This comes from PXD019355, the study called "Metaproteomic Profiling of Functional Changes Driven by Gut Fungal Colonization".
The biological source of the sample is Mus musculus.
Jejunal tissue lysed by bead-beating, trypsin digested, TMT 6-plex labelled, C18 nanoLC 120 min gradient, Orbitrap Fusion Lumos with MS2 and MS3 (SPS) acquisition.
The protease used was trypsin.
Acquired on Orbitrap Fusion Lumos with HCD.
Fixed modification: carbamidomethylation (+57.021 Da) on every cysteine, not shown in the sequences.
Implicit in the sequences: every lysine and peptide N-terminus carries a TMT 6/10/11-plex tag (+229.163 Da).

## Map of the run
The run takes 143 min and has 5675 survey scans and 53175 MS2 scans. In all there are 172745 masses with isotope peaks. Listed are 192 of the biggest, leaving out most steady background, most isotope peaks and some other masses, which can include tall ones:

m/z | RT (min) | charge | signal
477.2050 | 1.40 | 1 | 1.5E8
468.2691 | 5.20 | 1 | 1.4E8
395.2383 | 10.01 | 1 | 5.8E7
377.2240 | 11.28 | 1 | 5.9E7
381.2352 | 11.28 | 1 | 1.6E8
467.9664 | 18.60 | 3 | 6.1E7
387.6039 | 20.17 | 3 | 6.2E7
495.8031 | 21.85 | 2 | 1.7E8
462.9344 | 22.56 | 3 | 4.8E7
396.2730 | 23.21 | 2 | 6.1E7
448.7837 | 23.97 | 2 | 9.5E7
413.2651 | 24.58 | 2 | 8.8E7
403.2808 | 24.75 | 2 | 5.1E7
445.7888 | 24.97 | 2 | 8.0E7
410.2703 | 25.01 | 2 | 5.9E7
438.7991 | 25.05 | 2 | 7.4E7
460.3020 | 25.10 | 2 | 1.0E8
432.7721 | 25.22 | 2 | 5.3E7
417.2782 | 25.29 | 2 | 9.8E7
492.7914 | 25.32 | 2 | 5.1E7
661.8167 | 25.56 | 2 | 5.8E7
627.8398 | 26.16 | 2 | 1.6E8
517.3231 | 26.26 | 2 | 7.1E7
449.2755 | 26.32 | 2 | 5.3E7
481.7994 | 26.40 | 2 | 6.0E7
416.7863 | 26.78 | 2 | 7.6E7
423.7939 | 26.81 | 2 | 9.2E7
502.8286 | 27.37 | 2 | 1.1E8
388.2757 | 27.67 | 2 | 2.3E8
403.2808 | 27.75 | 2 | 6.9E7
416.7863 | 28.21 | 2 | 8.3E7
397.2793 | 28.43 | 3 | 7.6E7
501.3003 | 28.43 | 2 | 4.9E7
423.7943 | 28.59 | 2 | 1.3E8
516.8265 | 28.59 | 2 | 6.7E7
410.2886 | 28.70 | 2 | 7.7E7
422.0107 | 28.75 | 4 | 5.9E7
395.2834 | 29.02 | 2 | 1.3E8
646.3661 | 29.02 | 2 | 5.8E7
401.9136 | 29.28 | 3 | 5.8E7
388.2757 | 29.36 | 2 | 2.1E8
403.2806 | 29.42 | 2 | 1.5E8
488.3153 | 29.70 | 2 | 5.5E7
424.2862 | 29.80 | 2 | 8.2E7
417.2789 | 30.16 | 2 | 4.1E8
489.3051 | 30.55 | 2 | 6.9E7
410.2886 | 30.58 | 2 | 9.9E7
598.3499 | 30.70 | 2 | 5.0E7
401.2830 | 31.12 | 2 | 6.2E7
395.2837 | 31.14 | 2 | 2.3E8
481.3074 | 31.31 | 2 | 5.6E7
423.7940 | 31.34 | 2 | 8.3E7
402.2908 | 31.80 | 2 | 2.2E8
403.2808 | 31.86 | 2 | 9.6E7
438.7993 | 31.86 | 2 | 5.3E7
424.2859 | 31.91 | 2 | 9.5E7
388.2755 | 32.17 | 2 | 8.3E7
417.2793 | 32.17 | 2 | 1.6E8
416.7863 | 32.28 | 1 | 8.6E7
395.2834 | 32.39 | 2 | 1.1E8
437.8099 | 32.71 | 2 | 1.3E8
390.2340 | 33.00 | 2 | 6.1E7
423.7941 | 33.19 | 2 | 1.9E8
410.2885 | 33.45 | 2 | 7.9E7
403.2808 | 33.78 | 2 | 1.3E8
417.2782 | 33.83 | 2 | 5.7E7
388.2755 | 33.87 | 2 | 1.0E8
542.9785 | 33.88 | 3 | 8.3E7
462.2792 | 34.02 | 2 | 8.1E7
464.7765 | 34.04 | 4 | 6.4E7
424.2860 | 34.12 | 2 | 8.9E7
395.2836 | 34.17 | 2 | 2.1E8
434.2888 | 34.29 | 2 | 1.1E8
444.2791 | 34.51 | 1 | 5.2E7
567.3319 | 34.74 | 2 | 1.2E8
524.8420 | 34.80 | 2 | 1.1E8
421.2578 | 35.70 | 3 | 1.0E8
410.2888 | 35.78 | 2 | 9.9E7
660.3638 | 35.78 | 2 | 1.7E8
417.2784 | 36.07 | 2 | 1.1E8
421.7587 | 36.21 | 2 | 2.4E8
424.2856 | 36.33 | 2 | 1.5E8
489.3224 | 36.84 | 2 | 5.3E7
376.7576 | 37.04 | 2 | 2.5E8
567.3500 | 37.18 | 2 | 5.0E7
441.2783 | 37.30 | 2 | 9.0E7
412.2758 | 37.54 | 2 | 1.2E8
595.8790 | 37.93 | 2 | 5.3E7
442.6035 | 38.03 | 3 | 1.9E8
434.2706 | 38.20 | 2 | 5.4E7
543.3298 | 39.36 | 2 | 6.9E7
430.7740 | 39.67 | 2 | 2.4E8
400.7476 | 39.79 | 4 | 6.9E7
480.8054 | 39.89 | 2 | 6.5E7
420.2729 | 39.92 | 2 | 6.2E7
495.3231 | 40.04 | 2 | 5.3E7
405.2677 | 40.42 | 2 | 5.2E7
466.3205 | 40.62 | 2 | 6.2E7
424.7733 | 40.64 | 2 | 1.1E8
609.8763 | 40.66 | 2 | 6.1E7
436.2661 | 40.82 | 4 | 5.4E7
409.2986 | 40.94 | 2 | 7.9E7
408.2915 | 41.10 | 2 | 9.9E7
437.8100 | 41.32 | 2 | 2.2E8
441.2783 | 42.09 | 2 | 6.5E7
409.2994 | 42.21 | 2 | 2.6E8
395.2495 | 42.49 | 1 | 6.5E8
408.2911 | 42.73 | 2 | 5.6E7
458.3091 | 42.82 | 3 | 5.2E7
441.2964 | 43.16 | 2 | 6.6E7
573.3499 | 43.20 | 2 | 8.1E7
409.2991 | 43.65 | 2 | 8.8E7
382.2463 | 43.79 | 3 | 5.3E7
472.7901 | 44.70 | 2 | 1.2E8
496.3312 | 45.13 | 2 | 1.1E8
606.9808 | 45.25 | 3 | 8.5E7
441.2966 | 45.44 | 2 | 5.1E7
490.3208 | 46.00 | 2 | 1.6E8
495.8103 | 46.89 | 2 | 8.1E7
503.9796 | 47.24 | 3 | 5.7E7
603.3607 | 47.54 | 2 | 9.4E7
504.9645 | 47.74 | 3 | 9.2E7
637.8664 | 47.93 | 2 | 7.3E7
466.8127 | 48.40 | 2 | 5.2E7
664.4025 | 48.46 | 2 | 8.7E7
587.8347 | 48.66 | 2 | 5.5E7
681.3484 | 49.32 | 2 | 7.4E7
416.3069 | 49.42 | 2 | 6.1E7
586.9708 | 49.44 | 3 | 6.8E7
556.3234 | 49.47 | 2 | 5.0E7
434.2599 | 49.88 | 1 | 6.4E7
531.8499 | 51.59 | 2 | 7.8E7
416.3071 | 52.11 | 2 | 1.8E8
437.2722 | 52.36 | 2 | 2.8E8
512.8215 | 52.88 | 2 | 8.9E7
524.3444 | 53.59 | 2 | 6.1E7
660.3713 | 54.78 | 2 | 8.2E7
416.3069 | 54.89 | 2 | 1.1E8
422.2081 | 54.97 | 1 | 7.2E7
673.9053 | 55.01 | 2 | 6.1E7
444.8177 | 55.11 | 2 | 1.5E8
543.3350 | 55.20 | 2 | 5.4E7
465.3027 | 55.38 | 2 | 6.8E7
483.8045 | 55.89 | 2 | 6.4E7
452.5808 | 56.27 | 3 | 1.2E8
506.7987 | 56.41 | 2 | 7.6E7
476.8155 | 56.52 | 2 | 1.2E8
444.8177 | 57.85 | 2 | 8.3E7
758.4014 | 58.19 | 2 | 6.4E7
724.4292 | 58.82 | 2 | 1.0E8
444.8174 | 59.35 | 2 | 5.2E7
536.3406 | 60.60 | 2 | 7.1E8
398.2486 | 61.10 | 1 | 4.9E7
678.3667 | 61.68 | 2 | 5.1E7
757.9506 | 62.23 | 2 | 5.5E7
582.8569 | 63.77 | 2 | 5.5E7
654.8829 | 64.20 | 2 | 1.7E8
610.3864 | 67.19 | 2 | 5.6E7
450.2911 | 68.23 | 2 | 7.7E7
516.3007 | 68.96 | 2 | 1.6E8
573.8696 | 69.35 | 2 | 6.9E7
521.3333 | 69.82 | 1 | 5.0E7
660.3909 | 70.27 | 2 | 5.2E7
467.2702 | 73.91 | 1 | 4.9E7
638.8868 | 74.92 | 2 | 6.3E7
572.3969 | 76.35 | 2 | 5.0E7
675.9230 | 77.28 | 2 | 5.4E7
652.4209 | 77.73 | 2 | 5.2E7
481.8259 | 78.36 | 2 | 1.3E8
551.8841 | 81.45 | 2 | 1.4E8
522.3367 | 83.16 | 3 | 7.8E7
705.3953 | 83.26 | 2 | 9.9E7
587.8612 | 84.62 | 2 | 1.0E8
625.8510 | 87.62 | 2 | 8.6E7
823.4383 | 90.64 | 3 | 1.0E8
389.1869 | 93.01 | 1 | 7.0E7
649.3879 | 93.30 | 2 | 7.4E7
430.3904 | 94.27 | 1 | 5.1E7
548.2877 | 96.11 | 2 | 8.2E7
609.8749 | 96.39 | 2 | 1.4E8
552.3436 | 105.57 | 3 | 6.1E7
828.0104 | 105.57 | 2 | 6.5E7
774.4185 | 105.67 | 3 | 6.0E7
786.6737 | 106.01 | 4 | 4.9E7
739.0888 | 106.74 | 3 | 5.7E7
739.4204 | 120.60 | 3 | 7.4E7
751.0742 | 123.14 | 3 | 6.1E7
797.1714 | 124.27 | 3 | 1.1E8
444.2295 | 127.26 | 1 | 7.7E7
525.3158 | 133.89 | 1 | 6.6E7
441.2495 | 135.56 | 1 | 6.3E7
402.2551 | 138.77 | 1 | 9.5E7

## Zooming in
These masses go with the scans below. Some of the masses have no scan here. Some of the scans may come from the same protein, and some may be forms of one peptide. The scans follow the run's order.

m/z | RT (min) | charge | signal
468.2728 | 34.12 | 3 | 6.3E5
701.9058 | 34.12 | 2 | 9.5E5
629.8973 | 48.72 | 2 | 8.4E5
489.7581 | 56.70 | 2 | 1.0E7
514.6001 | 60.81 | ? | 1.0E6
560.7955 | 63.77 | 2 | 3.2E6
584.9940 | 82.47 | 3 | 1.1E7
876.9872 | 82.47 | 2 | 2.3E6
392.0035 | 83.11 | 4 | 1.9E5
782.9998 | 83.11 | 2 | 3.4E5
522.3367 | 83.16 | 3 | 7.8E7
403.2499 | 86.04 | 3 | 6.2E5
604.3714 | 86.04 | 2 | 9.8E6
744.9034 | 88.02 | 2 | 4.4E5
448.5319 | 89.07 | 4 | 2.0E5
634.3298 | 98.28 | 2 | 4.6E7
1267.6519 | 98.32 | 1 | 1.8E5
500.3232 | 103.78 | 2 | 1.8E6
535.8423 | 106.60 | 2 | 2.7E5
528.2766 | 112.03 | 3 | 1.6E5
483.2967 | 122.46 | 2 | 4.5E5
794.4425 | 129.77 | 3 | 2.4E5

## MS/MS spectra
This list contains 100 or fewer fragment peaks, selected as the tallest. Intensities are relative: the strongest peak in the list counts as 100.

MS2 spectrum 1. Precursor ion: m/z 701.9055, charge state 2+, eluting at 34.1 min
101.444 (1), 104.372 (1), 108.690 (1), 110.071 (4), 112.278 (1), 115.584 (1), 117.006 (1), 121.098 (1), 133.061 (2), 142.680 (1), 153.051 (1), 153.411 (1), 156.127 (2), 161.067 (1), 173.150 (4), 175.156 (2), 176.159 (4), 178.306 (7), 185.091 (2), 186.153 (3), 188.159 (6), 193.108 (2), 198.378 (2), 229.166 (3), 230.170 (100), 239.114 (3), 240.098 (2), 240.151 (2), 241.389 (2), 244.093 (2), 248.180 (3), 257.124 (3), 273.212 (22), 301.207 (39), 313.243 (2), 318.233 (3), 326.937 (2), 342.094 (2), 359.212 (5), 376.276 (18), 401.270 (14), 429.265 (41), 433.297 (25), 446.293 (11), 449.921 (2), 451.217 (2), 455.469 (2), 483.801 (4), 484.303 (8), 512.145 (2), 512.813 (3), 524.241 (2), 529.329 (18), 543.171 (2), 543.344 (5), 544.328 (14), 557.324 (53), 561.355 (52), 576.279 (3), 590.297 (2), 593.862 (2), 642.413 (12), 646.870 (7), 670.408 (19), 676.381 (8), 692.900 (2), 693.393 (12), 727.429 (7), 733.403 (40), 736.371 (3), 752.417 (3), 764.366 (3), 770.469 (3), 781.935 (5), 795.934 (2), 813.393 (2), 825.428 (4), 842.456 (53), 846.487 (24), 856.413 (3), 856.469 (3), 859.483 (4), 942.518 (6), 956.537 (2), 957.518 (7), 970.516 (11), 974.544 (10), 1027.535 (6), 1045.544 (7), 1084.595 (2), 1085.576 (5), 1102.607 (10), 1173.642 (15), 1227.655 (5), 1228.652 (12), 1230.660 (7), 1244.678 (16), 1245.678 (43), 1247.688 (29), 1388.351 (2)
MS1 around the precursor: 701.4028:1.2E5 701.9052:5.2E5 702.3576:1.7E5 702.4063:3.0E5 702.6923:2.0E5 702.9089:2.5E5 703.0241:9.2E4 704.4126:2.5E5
Putative IDs:
1. AQQLGDQGK (confident)
Protein: Phosphopentomutase (Pgm2, Q7TSV4)
Peak assignments:
m/z 230.170: intact tag
m/z 244.093: DQ internal
m/z 257.124: QQ internal
m/z 273.212: a1
m/z 301.207: b1
m/z 376.276: y1
m/z 401.270: a2
m/z 429.265: b2
m/z 433.297: y2
m/z 529.329: a3
m/z 543.344: y3-H2O
m/z 544.328: y3-NH3
m/z 557.324: b3
m/z 561.355: y3
m/z 642.413: a4
m/z 670.408: b4
m/z 676.381: y4
m/z 692.900: precursor-H2O++
m/z 693.393: precursor-NH3++
m/z 727.429: b5
m/z 733.403: y5
m/z 825.428: b6-NH3
m/z 842.456: b6
m/z 846.487: y6
m/z 942.518: a7
m/z 956.537: y7-H2O
m/z 957.518: y7-NH3
m/z 970.516: b7
m/z 974.544: y7
m/z 1027.535: b8
m/z 1084.595: y8-H2O
m/z 1085.576: y8-NH3
m/z 1102.607: y8

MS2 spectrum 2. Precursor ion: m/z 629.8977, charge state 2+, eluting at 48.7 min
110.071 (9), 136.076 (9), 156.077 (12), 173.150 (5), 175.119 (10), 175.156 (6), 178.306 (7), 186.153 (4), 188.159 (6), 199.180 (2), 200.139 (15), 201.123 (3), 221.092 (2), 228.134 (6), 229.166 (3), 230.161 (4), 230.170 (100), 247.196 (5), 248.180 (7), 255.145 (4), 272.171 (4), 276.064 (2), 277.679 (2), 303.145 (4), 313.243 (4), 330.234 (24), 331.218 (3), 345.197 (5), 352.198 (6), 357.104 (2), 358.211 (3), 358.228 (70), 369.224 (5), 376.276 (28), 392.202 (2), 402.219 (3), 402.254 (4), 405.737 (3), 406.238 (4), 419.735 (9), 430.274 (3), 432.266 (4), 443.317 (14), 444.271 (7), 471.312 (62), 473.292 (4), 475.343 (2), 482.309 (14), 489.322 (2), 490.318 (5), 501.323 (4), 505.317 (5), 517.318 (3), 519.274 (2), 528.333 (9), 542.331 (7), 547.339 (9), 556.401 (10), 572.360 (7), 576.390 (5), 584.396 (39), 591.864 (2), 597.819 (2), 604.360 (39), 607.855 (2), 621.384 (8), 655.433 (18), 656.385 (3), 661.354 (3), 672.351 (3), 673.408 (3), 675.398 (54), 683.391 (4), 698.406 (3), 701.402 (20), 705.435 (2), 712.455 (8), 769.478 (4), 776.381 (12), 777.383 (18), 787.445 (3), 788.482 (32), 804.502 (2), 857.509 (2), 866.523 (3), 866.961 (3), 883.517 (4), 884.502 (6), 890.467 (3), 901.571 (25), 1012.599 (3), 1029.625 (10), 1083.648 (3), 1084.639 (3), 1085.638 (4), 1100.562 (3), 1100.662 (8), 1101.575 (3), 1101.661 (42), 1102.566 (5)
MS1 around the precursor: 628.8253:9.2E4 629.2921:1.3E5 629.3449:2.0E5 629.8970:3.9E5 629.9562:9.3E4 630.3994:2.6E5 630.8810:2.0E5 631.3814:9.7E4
Putative IDs:
1. QLIAGGNK (confident)
Protein: Phosphopentomutase (Pgm2, Q7TSV4)
Peak assignments:
m/z 230.170: intact tag
m/z 330.234: a1
m/z 358.228: b1
m/z 376.276: y1
m/z 443.317: a2
m/z 471.312: b2
m/z 473.292: y2-NH3
m/z 490.318: y2
m/z 547.339: y3
m/z 556.401: a3
m/z 584.396: b3
m/z 604.360: y4
m/z 621.384: precursor-NH3++
m/z 655.433: b4
m/z 675.398: y5
m/z 712.455: b5
m/z 769.478: b6
m/z 788.482: y6
m/z 883.517: b7
m/z 901.571: y7

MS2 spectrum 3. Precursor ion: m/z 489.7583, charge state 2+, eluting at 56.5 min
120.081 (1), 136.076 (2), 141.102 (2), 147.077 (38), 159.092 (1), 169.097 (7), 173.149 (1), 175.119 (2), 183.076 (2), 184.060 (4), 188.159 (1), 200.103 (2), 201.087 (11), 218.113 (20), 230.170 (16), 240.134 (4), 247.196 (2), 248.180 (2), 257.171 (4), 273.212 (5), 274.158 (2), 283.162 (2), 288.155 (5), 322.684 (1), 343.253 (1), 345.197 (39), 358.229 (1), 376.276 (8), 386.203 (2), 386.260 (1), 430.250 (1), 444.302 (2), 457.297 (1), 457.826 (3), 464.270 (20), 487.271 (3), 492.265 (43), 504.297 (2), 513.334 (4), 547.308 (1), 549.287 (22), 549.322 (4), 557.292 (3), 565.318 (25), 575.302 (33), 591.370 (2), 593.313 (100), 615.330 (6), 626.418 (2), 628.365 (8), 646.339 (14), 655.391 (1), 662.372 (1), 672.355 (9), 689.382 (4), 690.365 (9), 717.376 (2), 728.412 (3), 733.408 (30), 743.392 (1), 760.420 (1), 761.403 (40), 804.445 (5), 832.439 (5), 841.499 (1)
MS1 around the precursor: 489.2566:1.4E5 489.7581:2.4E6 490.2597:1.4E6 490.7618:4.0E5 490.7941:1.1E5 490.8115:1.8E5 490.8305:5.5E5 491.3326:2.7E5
Putative IDs:
1. DFTPAAQ (confident)
Protein: Beta-globin (Hbb-bs, A8DUK4) (or a close relative)
Peak assignments:
m/z 120.081: F immonium
m/z 141.102: PA-CO internal
m/z 147.077: y1
m/z 169.097: PA internal
m/z 200.103: y2-H2O
m/z 201.087: y2-NH3
m/z 218.113: y2
m/z 230.170: intact tag
m/z 240.134: PAA internal
m/z 345.197: b1
m/z 386.203: y4
m/z 464.270: a2
m/z 492.265: b2
m/z 565.318: a3
m/z 575.302: b3-H2O
m/z 593.313: b3
m/z 662.372: a4
m/z 672.355: b4-H2O
m/z 690.365: b4
m/z 733.408: a5
m/z 743.392: b5-H2O
m/z 761.403: b5
m/z 804.445: a6
m/z 832.439: b6

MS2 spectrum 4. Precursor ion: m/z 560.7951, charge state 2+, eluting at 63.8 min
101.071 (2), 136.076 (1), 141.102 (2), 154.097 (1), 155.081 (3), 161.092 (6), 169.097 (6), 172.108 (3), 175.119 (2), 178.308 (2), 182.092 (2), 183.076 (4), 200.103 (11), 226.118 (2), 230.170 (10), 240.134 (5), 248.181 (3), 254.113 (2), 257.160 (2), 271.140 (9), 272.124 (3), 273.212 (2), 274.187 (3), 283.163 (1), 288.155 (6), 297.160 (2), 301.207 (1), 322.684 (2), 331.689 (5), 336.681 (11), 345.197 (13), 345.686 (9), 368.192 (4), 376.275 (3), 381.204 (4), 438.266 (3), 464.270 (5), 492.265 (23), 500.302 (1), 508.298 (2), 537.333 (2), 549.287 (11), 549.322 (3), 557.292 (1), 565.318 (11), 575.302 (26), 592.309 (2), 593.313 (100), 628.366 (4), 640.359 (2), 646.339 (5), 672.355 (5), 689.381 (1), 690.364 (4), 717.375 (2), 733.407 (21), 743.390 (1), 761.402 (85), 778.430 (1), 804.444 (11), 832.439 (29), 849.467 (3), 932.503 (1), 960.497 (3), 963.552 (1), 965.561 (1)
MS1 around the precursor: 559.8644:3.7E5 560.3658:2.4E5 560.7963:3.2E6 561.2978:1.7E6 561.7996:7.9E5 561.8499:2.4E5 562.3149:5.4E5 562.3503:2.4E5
Against scan 3, this peptide measures about 142.07 Da heavier. Shared peaks include that scan's b1, b2, b3, b4, b5 and b6.
Putative IDs:
1. DFTPAAQAA (confident)
Protein: Beta-globin (Hbb-bs, A8DUK4) (or a close relative)
Peak assignments:
m/z 101.071: Q immonium
m/z 141.102: PA-CO internal
m/z 161.092: y2
m/z 169.097: PA internal
m/z 172.108: AQ-CO internal
m/z 200.103: AQ internal
m/z 230.170: intact tag
m/z 240.134: PAA internal
m/z 271.140: y3-H2O
m/z 272.124: y3-NH3
m/z 345.197: b1
m/z 368.192: PAAQ internal
m/z 464.270: a2
m/z 492.265: b2
m/z 565.318: a3
m/z 575.302: b3-H2O
m/z 593.313: b3
m/z 672.355: b4-H2O
m/z 690.364: b4
m/z 733.407: a5
m/z 743.390: b5-H2O
m/z 761.402: b5
m/z 804.444: a6
m/z 832.439: b6
m/z 932.503: a7
m/z 960.497: b7

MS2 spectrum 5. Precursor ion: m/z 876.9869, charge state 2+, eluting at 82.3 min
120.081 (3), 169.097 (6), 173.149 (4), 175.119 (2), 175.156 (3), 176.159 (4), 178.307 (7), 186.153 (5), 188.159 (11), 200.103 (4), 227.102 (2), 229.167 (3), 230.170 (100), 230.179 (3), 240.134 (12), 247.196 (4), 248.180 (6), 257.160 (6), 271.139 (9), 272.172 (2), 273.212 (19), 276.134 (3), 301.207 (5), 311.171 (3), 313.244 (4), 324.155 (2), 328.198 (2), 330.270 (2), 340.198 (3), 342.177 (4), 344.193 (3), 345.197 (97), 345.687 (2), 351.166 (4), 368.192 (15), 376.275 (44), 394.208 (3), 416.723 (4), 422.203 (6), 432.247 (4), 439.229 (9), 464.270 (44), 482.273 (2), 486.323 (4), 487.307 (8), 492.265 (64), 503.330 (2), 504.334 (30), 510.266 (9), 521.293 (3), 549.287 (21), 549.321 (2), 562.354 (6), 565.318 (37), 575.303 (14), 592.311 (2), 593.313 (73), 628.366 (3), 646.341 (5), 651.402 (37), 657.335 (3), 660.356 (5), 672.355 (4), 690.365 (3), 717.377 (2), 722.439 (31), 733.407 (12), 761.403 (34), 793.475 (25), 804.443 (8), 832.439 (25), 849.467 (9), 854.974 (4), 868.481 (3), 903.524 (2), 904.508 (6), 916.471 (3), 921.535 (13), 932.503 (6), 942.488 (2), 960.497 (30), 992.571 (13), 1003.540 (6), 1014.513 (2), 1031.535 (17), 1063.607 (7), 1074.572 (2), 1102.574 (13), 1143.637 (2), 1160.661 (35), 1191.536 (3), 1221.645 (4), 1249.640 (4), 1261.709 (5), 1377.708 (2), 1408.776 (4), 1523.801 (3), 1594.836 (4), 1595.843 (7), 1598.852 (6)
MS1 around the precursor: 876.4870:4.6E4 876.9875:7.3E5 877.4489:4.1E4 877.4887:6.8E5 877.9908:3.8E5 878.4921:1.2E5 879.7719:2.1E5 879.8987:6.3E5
Against scan 4, this peptide measures about 632.38 Da heavier. Recurring here: scan 4's b1, b2, b3, b4, b5, b6 and b7. Shifted by that mass: that scan's y2 to 793.475 (y5 here).
Putative IDs:
1. DFTPAAQAAFQK (confident)
Protein: Beta-globin (Hbb-bs, A8DUK4) (or a close relative)
Peak assignments:
m/z 120.081: F immonium
m/z 169.097: PA internal
m/z 200.103: AQ internal
m/z 230.170: intact tag
m/z 240.134: PAA internal
m/z 271.139: AAQ internal
m/z 276.134: FQ internal
m/z 342.177: AAQA internal
m/z 345.197: b1
m/z 368.192: PAAQ internal
m/z 376.275: y1
m/z 439.229: PAAQA internal
m/z 464.270: a2
m/z 486.323: y2-H2O
m/z 487.307: y2-NH3
m/z 492.265: b2
m/z 504.334: y2
m/z 510.266: PAAQAA internal
m/z 565.318: a3
m/z 575.303: b3-H2O
m/z 593.313: b3
m/z 651.402: y3
m/z 672.355: b4-H2O
m/z 690.365: b4
m/z 722.439: y4
m/z 733.407: a5
m/z 761.403: b5
m/z 793.475: y5
m/z 804.443: a6
m/z 832.439: b6
m/z 868.481: precursor-NH3++
m/z 904.508: y6-NH3
m/z 921.535: y6
m/z 932.503: a7
m/z 942.488: b7-H2O
m/z 960.497: b7
m/z 992.571: y7
m/z 1003.540: a8
m/z 1014.513: b8-NH3
m/z 1031.535: b8
m/z 1063.607: y8
m/z 1074.572: a9
m/z 1102.574: b9
m/z 1143.637: y9-NH3
m/z 1160.661: y9
m/z 1221.645: a10
m/z 1249.640: b10
m/z 1261.709: y10
m/z 1377.708: b11
m/z 1408.776: y11

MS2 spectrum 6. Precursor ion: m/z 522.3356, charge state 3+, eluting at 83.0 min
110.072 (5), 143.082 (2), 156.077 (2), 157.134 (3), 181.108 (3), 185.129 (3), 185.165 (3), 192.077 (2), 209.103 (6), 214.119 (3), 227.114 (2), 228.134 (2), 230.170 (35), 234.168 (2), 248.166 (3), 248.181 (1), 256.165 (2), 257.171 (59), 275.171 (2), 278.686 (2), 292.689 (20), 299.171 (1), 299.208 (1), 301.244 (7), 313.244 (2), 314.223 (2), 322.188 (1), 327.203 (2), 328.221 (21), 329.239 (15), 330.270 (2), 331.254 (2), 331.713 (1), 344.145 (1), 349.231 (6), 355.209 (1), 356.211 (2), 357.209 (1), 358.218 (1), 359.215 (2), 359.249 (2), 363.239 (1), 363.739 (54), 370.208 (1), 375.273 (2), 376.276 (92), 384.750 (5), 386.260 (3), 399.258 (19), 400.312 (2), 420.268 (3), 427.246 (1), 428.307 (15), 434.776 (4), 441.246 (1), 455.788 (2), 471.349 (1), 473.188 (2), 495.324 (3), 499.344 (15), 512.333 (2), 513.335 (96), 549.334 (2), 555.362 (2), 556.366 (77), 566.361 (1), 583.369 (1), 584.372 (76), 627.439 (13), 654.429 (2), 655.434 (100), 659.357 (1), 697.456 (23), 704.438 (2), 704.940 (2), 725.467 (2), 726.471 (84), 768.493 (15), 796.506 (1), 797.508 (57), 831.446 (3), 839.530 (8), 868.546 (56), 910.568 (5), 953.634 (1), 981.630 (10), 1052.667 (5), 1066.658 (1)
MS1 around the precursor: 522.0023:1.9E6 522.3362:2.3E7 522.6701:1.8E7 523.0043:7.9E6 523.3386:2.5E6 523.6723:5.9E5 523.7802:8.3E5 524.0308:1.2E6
Putative IDs:
1. VVAGVAAALAHK (confident)
Protein: Beta-globin (Hbb-bs, A8DUK4)
Peak assignments:
m/z 110.072: H immonium
m/z 143.082: AA internal
m/z 157.134: AL-CO internal
m/z 181.108: AH-CO internal
m/z 185.129: AL internal
m/z 209.103: AH internal
m/z 214.119: AAA internal
m/z 228.134: VAG internal
m/z 230.170: intact tag
m/z 256.165: AAL internal
m/z 257.171: y2++
m/z 292.689: y3++
m/z 299.171: AGVA internal
m/z 301.244: a1
m/z 322.188: LAH internal
m/z 327.203: VAGV internal
m/z 329.239: b1
m/z 349.231: y4++
m/z 359.249: y1-NH3
m/z 376.276: y1
m/z 384.750: y5++
m/z 400.312: a2
m/z 420.268: y6++
m/z 428.307: b2
m/z 455.788: y7++
m/z 471.349: a3
m/z 495.324: y2-H2O
m/z 499.344: b3
m/z 513.335: y2
m/z 556.366: b4
m/z 566.361: y3-H2O
m/z 584.372: y3
m/z 627.439: a5
m/z 655.434: b5
m/z 697.456: y4
m/z 726.471: b6
m/z 768.493: y5
m/z 797.508: b7
m/z 839.530: y6
m/z 868.546: b8
m/z 910.568: y7
m/z 953.634: a9
m/z 981.630: b9
m/z 1052.667: b10
m/z 1066.658: y9

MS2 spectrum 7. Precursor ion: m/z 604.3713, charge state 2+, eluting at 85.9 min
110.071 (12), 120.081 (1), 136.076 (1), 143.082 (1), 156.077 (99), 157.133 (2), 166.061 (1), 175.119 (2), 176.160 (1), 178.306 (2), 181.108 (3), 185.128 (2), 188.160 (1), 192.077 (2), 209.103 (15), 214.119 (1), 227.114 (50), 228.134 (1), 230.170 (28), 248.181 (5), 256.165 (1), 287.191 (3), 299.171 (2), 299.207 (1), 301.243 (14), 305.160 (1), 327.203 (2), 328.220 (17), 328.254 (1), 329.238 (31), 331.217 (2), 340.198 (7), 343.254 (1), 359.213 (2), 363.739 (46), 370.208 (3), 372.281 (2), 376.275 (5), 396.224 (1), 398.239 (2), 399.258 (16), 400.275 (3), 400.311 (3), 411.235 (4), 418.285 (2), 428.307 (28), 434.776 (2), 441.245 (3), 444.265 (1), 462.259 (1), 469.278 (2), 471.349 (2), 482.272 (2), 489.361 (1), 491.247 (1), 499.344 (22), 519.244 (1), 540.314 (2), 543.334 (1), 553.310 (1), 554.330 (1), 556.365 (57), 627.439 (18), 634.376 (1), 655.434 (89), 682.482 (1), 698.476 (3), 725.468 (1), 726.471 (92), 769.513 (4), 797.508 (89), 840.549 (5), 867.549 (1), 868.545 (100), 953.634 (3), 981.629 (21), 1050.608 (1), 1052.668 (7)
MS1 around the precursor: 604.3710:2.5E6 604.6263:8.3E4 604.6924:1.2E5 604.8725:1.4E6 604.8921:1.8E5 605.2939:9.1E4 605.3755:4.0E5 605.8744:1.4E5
Relative to scan 6, this peptide measures about 357.26 Da lighter. Recurring here: scan 6's b3, b4, b5, b6, b7, b8, b9 and b10. Moved by the same mass: that scan's y2 to 156.077 (y1 here), y3 to 227.114 (y2 here), y4 to 340.198 (y3 here), y5 to 411.235 (y4 here), y6 to 482.272 (y5 here).
Putative IDs:
1. VVAGVAAALAH (confident)
Protein: Beta-globin (Hbb-bs, A8DUK4)
Peak assignments:
m/z 110.071: H immonium
m/z 143.082: AA internal
m/z 156.077: y1
m/z 157.133: AL-CO internal
m/z 185.128: AL internal
m/z 209.103: y2-H2O
m/z 214.119: AAA internal
m/z 227.114: y2
m/z 228.134: VAG internal
m/z 230.170: intact tag
m/z 256.165: AAL internal
m/z 299.171: AGVA internal
m/z 301.243: a1
m/z 327.203: VAGV internal
m/z 329.238: b1
m/z 340.198: y3
m/z 400.311: a2
m/z 411.235: y4
m/z 428.307: b2
m/z 471.349: a3
m/z 482.272: y5
m/z 499.344: b3
m/z 553.310: y6
m/z 556.365: b4
m/z 627.439: a5
m/z 655.434: b5
m/z 698.476: a6
m/z 726.471: b6
m/z 769.513: a7
m/z 797.508: b7
m/z 840.549: a8
m/z 868.545: b8
m/z 953.634: a9
m/z 981.629: b9
m/z 1052.668: b10

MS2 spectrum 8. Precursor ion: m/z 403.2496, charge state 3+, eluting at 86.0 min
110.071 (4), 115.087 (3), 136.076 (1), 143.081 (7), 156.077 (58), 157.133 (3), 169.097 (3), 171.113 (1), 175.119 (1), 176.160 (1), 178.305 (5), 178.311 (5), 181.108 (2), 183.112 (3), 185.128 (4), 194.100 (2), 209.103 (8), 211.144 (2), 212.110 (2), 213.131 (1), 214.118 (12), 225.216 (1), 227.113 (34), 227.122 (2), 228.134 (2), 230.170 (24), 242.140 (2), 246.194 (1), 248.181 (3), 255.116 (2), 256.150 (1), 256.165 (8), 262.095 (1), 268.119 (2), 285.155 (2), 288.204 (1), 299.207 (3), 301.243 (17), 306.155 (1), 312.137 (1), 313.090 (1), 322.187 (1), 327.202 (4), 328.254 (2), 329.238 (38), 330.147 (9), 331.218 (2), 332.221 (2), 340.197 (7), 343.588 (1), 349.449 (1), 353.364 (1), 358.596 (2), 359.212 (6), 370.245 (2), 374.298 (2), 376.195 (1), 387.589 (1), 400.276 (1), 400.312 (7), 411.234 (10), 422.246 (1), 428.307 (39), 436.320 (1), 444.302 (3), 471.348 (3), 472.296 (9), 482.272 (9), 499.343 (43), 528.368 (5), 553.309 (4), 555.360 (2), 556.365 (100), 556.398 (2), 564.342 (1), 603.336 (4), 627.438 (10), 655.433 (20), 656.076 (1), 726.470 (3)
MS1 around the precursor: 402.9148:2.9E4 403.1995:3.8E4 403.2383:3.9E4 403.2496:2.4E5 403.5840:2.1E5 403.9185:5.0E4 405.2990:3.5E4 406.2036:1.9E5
The same neutral mass as scan 7, in a different charge state and at about the same time. Shared peaks include scan 7's b5, b6, y1, y2, y3, y4, y5 and y6.
Putative IDs:
1. VVAGVAAALAH (confident)
Protein: Beta-globin (Hbb-bs, A8DUK4)
Peak assignments:
m/z 110.071: H immonium
m/z 115.087: AA-CO internal
m/z 143.081: AA internal
m/z 156.077: y1
m/z 157.133: AL-CO internal
m/z 171.113: VA internal
m/z 185.128: AL internal
m/z 209.103: y2-H2O
m/z 214.118: AAA internal
m/z 227.113: y2
m/z 228.134: VAG internal
m/z 230.170: intact tag
m/z 256.165: AAL internal
m/z 301.243: a1
m/z 322.187: y3-H2O
m/z 327.202: VAGV internal
m/z 329.238: b1
m/z 340.197: y3
m/z 400.312: a2
m/z 411.234: y4
m/z 428.307: b2
m/z 471.348: a3
m/z 482.272: y5
m/z 499.343: b3
m/z 528.368: a4
m/z 553.309: y6
m/z 556.365: b4
m/z 627.438: a5
m/z 655.433: b5
m/z 726.470: b6

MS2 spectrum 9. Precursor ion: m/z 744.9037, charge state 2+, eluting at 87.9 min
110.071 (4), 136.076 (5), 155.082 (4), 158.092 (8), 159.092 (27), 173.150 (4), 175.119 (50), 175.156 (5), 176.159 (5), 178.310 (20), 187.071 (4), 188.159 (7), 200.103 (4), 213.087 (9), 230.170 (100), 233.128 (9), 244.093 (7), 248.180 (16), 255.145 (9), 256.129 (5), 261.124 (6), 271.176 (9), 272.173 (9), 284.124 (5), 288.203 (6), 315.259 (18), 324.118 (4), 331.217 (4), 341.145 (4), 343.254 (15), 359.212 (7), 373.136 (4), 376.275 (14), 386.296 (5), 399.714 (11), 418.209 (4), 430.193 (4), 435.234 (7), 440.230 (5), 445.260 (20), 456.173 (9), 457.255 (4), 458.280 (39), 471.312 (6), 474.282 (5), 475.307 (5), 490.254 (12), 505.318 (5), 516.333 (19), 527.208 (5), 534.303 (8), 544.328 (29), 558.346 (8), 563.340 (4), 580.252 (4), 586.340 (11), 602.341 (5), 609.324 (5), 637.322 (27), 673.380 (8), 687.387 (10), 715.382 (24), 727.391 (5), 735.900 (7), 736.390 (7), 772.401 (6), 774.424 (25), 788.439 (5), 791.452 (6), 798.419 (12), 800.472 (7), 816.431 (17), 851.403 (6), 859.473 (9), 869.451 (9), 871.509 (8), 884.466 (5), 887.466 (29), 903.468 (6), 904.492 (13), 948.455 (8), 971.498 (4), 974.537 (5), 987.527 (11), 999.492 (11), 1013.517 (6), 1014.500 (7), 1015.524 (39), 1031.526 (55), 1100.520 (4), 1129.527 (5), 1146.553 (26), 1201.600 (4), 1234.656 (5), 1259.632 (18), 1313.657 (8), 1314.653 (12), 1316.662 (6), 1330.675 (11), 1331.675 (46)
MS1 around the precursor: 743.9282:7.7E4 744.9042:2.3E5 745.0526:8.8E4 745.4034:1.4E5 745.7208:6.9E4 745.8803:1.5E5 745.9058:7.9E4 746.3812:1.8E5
Putative IDs:
1. LDQETAQWLR (confident)
Protein: Phosphopentomutase (Pgm2, Q7TSV4)
Peak assignments:
m/z 158.092: y1-NH3
m/z 159.092: W immonium
m/z 175.119: y1
m/z 200.103: AQ internal
m/z 230.170: intact tag
m/z 244.093: DQ internal
m/z 271.176: y2-NH3
m/z 288.203: y2
m/z 315.259: a1
m/z 343.254: b1
m/z 373.136: DQE internal
m/z 430.193: QETA internal
m/z 457.255: y3-NH3
m/z 458.280: b2
m/z 474.282: y3
m/z 558.346: a3
m/z 586.340: b3
m/z 602.341: y4
m/z 673.380: y5
m/z 687.387: a4
m/z 715.382: b4
m/z 735.900: precursor-H2O++
m/z 736.390: precursor-NH3++
m/z 774.424: y6
m/z 788.439: a5
m/z 798.419: b5-H2O
m/z 816.431: b5
m/z 859.473: a6
m/z 869.451: b6-H2O
m/z 887.466: b6
m/z 903.468: y7
m/z 987.527: a7
m/z 1013.517: y8-H2O
m/z 1014.500: y8-NH3
m/z 1015.524: b7
m/z 1031.526: y8
m/z 1129.527: y9-NH3
m/z 1146.553: y9
m/z 1201.600: b8

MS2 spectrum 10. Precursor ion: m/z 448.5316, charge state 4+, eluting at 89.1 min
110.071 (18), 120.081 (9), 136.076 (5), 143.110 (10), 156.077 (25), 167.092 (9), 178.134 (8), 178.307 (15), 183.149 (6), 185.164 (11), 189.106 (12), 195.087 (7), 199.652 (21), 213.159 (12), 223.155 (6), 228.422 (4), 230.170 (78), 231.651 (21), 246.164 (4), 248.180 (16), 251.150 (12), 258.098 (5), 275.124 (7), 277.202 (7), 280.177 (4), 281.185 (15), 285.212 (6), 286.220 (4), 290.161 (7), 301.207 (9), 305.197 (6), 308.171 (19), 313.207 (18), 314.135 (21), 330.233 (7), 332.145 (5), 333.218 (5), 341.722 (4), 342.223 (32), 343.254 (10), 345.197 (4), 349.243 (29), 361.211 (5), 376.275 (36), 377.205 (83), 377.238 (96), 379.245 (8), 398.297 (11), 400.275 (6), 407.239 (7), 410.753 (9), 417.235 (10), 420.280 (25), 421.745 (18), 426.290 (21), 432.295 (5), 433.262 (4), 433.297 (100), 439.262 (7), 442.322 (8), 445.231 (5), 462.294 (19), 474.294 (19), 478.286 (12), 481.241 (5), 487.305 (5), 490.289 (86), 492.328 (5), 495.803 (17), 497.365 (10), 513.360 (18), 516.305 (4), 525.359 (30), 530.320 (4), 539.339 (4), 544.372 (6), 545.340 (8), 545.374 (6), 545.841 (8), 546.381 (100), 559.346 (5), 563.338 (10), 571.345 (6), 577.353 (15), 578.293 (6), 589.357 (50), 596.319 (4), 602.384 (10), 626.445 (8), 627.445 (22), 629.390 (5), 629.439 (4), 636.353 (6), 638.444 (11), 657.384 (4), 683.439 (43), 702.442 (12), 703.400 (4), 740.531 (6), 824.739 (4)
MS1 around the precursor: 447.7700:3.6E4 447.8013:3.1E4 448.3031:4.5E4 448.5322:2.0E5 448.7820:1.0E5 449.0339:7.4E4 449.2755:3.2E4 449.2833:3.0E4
Putative IDs:
1. M[+15.9949]IVIVLGHHLGK (confident)
Protein: Beta-globin (Hbb-bs, A8DUK4)
Peak assignments:
m/z 110.071: H immonium
m/z 230.170: intact tag
m/z 308.171: LGH internal
m/z 332.145: GHH internal
m/z 342.223: y4++
m/z 376.275: y1
m/z 377.205: b1
m/z 407.239: VLGH internal
m/z 410.753: y5++
m/z 426.290: b2-CH4SO
m/z 433.297: y2
m/z 439.262: y6++
m/z 445.231: LGHH internal
m/z 462.294: a2
m/z 490.289: b2
m/z 495.803: y7++
m/z 525.359: b3-CH4SO
m/z 545.340: y8++
m/z 545.841: y8++ isotope
m/z 546.381: y3
m/z 571.345: b3-H2O
m/z 589.357: b3
m/z 638.444: b4-CH4SO
m/z 683.439: y4
m/z 702.442: b4

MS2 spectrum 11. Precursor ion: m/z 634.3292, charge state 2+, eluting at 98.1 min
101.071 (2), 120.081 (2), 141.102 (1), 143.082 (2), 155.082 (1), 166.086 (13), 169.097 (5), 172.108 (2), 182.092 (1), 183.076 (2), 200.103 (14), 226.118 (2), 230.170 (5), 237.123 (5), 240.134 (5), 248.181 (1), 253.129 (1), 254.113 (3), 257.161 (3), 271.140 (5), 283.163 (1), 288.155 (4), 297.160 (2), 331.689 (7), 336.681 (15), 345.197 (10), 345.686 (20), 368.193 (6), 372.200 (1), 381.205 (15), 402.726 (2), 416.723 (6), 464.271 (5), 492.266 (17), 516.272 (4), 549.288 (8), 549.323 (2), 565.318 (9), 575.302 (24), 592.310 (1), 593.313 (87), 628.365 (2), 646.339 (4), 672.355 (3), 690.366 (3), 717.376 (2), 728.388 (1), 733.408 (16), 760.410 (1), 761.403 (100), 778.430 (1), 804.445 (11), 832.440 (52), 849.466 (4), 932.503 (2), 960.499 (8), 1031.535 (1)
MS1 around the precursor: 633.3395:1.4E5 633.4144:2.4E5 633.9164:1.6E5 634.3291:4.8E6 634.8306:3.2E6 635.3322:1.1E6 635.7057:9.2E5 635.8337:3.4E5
Compared with scan 4, this peptide measures about 147.07 Da heavier. Recurring here: scan 4's b1, b2, b3, b4, b5, b6 and b7.
Putative IDs:
1. DFTPAAQAAF (confident)
Protein: Beta-globin (Hbb-bs, A8DUK4) (or a close relative)
Peak assignments:
m/z 101.071: Q immonium
m/z 120.081: F immonium
m/z 141.102: PA-CO internal
m/z 143.082: AA internal
m/z 166.086: y1
m/z 169.097: PA internal
m/z 172.108: AQ-CO internal
m/z 200.103: AQ internal
m/z 230.170: intact tag
m/z 237.123: y2
m/z 240.134: PAA internal
m/z 271.140: AAQ internal
m/z 345.197: b1
m/z 368.193: PAAQ internal
m/z 464.271: a2
m/z 492.266: b2
m/z 565.318: a3
m/z 575.302: b3-H2O
m/z 593.313: b3
m/z 672.355: b4-H2O
m/z 690.366: b4
m/z 733.408: a5
m/z 761.403: b5
m/z 804.445: a6
m/z 832.440: b6
m/z 932.503: a7
m/z 960.499: b7
m/z 1031.535: b8

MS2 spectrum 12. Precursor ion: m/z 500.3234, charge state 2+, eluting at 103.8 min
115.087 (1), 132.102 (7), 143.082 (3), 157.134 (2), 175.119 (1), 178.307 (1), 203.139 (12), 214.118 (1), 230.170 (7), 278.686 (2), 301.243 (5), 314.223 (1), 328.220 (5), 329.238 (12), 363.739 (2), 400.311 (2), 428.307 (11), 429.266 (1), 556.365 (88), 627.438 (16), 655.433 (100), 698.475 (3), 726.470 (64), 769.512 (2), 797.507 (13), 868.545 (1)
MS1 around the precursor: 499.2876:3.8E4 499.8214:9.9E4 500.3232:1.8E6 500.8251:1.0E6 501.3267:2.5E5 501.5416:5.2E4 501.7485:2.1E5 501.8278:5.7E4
Relative to scan 8, the neutral mass is about 208.09 Da lighter. Shared peaks include scan 8's b1, b2, b4, b5 and b6. Shifted by that mass: that scan's y3 to 132.102 (y1 here), y4 to 203.139 (y2 here).
Putative IDs:
1. VVAGVAAAL (confident)
Protein: Beta-globin (Hbb-bs, A8DUK4)
Peak assignments:
m/z 115.087: AA-CO internal
m/z 132.102: y1
m/z 143.082: AA internal
m/z 203.139: y2
m/z 214.118: AAA internal
m/z 230.170: intact tag
m/z 301.243: a1
m/z 329.238: b1
m/z 400.311: a2
m/z 428.307: b2
m/z 556.365: b4
m/z 627.438: a5
m/z 655.433: b5
m/z 698.475: a6
m/z 726.470: b6
m/z 769.512: a7
m/z 797.507: b7
m/z 868.545: b8

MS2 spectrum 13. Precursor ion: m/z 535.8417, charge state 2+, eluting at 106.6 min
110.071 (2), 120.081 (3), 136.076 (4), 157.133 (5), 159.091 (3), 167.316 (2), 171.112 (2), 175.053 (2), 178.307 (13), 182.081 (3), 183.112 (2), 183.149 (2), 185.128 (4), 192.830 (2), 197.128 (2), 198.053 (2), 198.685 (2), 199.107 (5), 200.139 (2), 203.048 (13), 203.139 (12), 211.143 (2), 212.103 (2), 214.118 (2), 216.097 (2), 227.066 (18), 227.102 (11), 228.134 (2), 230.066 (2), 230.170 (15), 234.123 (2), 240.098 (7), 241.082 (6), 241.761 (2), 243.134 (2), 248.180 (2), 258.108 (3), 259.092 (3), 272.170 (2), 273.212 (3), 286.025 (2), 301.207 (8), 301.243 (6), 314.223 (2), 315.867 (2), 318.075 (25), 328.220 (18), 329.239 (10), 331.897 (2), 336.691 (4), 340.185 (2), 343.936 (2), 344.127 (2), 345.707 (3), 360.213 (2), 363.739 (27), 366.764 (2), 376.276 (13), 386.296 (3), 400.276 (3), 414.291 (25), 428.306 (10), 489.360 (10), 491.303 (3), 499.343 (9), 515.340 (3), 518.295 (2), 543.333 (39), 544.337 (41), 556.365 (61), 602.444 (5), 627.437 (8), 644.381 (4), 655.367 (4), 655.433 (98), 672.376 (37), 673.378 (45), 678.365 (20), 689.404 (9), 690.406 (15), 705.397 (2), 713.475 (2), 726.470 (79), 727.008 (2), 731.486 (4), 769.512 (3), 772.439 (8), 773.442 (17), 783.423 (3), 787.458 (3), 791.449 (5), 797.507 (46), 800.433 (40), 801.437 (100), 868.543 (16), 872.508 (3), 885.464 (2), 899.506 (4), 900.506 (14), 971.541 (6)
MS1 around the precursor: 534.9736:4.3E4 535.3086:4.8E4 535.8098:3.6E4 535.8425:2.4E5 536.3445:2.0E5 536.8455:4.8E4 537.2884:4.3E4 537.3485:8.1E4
Compared with scan 12, the neutral mass is about 71.04 Da heavier. The peaks in common include scan 12's b1, b2, b4, b5, b6, b7 and b8. Moved by the same mass: that scan's y1 to 203.139 (y2 here).
Putative IDs:
1. VVAGVAAALA (confident)
Protein: Beta-globin (Hbb-bs, A8DUK4)
Peak assignments:
m/z 185.128: y2-H2O
m/z 203.139: y2
m/z 214.118: AAA internal
m/z 228.134: VAG internal
m/z 230.170: intact tag
m/z 301.243: a1
m/z 329.239: b1
m/z 428.306: b2
m/z 499.343: b3
m/z 556.365: b4
m/z 627.437: a5
m/z 655.433: b5
m/z 726.470: b6
m/z 769.512: a7
m/z 797.507: b7
m/z 868.543: b8

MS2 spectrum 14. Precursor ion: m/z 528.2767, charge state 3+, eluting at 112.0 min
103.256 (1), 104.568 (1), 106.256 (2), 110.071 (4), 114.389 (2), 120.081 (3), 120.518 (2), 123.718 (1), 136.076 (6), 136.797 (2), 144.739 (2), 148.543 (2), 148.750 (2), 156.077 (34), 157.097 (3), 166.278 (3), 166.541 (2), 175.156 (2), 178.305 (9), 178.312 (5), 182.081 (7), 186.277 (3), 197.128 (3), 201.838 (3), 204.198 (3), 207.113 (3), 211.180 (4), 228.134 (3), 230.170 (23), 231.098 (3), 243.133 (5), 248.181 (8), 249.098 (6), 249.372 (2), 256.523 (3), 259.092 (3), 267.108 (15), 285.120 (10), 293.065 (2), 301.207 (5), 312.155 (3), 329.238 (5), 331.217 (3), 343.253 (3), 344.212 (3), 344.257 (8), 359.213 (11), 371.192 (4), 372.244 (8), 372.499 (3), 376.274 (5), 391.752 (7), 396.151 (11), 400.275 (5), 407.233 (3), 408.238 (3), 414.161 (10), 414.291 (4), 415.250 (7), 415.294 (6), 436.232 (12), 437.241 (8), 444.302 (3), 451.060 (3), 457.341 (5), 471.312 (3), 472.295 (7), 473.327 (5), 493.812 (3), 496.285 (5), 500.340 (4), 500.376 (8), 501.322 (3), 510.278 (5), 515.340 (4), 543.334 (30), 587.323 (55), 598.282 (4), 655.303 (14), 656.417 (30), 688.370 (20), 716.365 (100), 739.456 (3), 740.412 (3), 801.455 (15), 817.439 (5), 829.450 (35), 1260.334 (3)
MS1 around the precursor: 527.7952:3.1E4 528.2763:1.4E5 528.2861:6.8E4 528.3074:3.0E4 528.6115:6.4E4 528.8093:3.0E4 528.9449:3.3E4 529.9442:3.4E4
Putative IDs:
1. ELDELVGAIEEH (confident)
Protein: Phosphopentomutase (Pgm2, Q7TSV4)
Peak assignments:
m/z 110.071: H immonium
m/z 156.077: y1
m/z 157.097: VG internal
m/z 228.134: VGA internal
m/z 230.170: intact tag
m/z 231.098: EE-CO internal
m/z 243.133: EL internal
m/z 259.092: EE internal
m/z 267.108: y2-H2O
m/z 285.120: y2
m/z 331.217: a1
m/z 359.213: b1
m/z 371.192: GAIE internal
m/z 396.151: y3-H2O
m/z 414.161: y3
m/z 444.302: a2
m/z 472.295: b2
m/z 587.323: b3
m/z 598.282: y5
m/z 655.303: y6
m/z 688.370: a4
m/z 716.365: b4
m/z 801.455: a5
m/z 829.450: b5

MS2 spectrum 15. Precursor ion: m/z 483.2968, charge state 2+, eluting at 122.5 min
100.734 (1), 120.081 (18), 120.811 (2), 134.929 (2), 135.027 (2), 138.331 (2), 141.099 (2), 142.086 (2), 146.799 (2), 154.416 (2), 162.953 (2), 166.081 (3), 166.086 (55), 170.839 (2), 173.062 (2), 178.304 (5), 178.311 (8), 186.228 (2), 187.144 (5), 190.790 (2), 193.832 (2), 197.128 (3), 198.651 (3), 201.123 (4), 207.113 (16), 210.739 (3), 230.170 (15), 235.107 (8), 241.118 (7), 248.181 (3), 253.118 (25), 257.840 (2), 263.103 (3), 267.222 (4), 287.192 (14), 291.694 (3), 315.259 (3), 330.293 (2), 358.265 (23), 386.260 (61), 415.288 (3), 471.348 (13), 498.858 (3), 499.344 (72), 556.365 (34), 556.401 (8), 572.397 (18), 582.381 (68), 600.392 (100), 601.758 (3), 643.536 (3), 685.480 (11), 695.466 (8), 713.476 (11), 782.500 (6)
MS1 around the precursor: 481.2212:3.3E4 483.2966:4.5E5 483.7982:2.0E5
Putative IDs:
1. GVLTLSF (confident)
Protein: Phosphopentomutase (Pgm2, Q7TSV4) (or a close relative)
Peak assignments:
m/z 120.081: F immonium
m/z 166.086: y1
m/z 201.123: LS internal
m/z 230.170: intact tag
m/z 235.107: y2-H2O
m/z 253.118: y2
m/z 287.192: b1
m/z 358.265: a2
m/z 386.260: b2
m/z 471.348: a3
m/z 499.344: b3
m/z 572.397: a4
m/z 582.381: b4-H2O
m/z 600.392: b4
m/z 685.480: a5
m/z 695.466: b5-H2O
m/z 713.476: b5
m/z 782.500: b6-H2O

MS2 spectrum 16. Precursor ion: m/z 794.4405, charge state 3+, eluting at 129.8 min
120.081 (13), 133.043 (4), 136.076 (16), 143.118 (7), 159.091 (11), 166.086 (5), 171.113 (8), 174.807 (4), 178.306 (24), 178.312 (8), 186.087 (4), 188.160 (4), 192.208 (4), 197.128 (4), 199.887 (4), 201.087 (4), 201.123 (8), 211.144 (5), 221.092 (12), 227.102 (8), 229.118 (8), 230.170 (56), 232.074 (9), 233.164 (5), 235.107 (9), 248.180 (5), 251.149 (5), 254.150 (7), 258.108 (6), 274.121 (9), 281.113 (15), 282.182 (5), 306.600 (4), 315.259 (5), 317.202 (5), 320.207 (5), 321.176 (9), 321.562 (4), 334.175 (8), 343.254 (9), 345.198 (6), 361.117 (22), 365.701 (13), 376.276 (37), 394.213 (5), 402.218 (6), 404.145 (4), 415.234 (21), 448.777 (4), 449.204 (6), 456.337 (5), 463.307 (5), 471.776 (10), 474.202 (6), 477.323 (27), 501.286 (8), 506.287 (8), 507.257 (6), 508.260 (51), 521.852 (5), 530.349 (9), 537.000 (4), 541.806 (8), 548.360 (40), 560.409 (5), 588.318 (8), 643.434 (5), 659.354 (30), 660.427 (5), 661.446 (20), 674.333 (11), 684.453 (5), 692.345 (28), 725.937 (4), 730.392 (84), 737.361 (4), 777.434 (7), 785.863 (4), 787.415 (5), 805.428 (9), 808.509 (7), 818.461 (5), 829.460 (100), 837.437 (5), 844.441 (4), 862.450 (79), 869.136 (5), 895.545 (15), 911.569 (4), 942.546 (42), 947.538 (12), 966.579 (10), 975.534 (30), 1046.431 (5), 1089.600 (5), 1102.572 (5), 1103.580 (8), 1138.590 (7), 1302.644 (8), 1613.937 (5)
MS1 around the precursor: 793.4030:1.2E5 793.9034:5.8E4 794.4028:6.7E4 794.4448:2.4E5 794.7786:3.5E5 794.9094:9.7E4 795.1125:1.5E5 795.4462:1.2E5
Putative IDs:
1. DGVSAAVICAELASFLATK (confident)
Protein: Phosphopentomutase (Pgm2, Q7TSV4)
Peak assignments:
m/z 120.081: F immonium
m/z 133.043: C(cam) immonium
m/z 230.170: intact tag
m/z 317.202: a1
m/z 345.198: b1
m/z 361.117: CAE internal
m/z 376.276: y1
m/z 402.218: b2
m/z 474.202: ICAE internal
m/z 477.323: y2
m/z 501.286: b3
m/z 530.349: y3-H2O
m/z 548.360: y3
m/z 588.318: b4
m/z 643.434: y4-H2O
m/z 659.354: b5
m/z 661.446: y4
m/z 730.392: b6
m/z 808.509: y5
m/z 829.460: b7
m/z 895.545: y6
m/z 942.546: b8
m/z 966.579: y7
m/z 1102.572: b9
m/z 1302.644: b11

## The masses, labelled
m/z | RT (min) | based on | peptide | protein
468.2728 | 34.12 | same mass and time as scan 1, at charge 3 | AQQLGDQGK | Pgm2
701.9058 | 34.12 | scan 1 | AQQLGDQGK | Pgm2
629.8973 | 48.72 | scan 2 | QLIAGGNK | Pgm2
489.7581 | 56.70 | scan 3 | DFTPAAQ | Hbb-bs (or a close relative)
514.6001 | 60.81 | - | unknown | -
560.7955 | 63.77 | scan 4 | DFTPAAQAA | Hbb-bs (or a close relative)
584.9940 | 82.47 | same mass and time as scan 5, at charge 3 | DFTPAAQAAFQK | Hbb-bs (or a close relative)
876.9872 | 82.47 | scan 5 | DFTPAAQAAFQK | Hbb-bs (or a close relative)
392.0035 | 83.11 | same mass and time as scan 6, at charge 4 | VVAGVAAALAHK | Hbb-bs
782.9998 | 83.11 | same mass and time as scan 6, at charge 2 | VVAGVAAALAHK | Hbb-bs
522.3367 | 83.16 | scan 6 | VVAGVAAALAHK | Hbb-bs
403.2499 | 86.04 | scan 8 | VVAGVAAALAH | Hbb-bs
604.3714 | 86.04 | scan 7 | VVAGVAAALAH | Hbb-bs
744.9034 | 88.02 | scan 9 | LDQETAQWLR | Pgm2
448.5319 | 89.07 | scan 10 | M[+15.9949]IVIVLGHHLGK | Hbb-bs
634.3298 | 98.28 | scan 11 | DFTPAAQAAF | Hbb-bs (or a close relative)
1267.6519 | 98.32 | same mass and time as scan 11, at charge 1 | DFTPAAQAAF | Hbb-bs (or a close relative)
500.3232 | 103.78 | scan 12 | VVAGVAAAL | Hbb-bs
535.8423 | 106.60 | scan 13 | VVAGVAAALA | Hbb-bs
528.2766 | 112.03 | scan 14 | ELDELVGAIEEH | Pgm2
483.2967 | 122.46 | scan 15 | GVLTLSF | Pgm2 (or a close relative)
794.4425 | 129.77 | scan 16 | DGVSAAVICAELASFLATK | Pgm2

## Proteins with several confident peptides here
- Scans 1, 2, 9, 14, 15 and 16: 6 peptides of Phosphopentomutase (Pgm2, Q7TSV4). These scans cover residues 23-32, 45-52, 309-315, 417-425, 447-465 and 595-606 of its 620 residues. 1 of the peptides could also come from a close relative.
- Scans 3, 4, 5, 6, 7, 8, 10, 11, 12 and 13: 9 peptides of Beta-globin (Hbb-bs, A8DUK4). These scans cover residues 110-145 of its 147 residues. 4 of the peptides could also come from a close relative.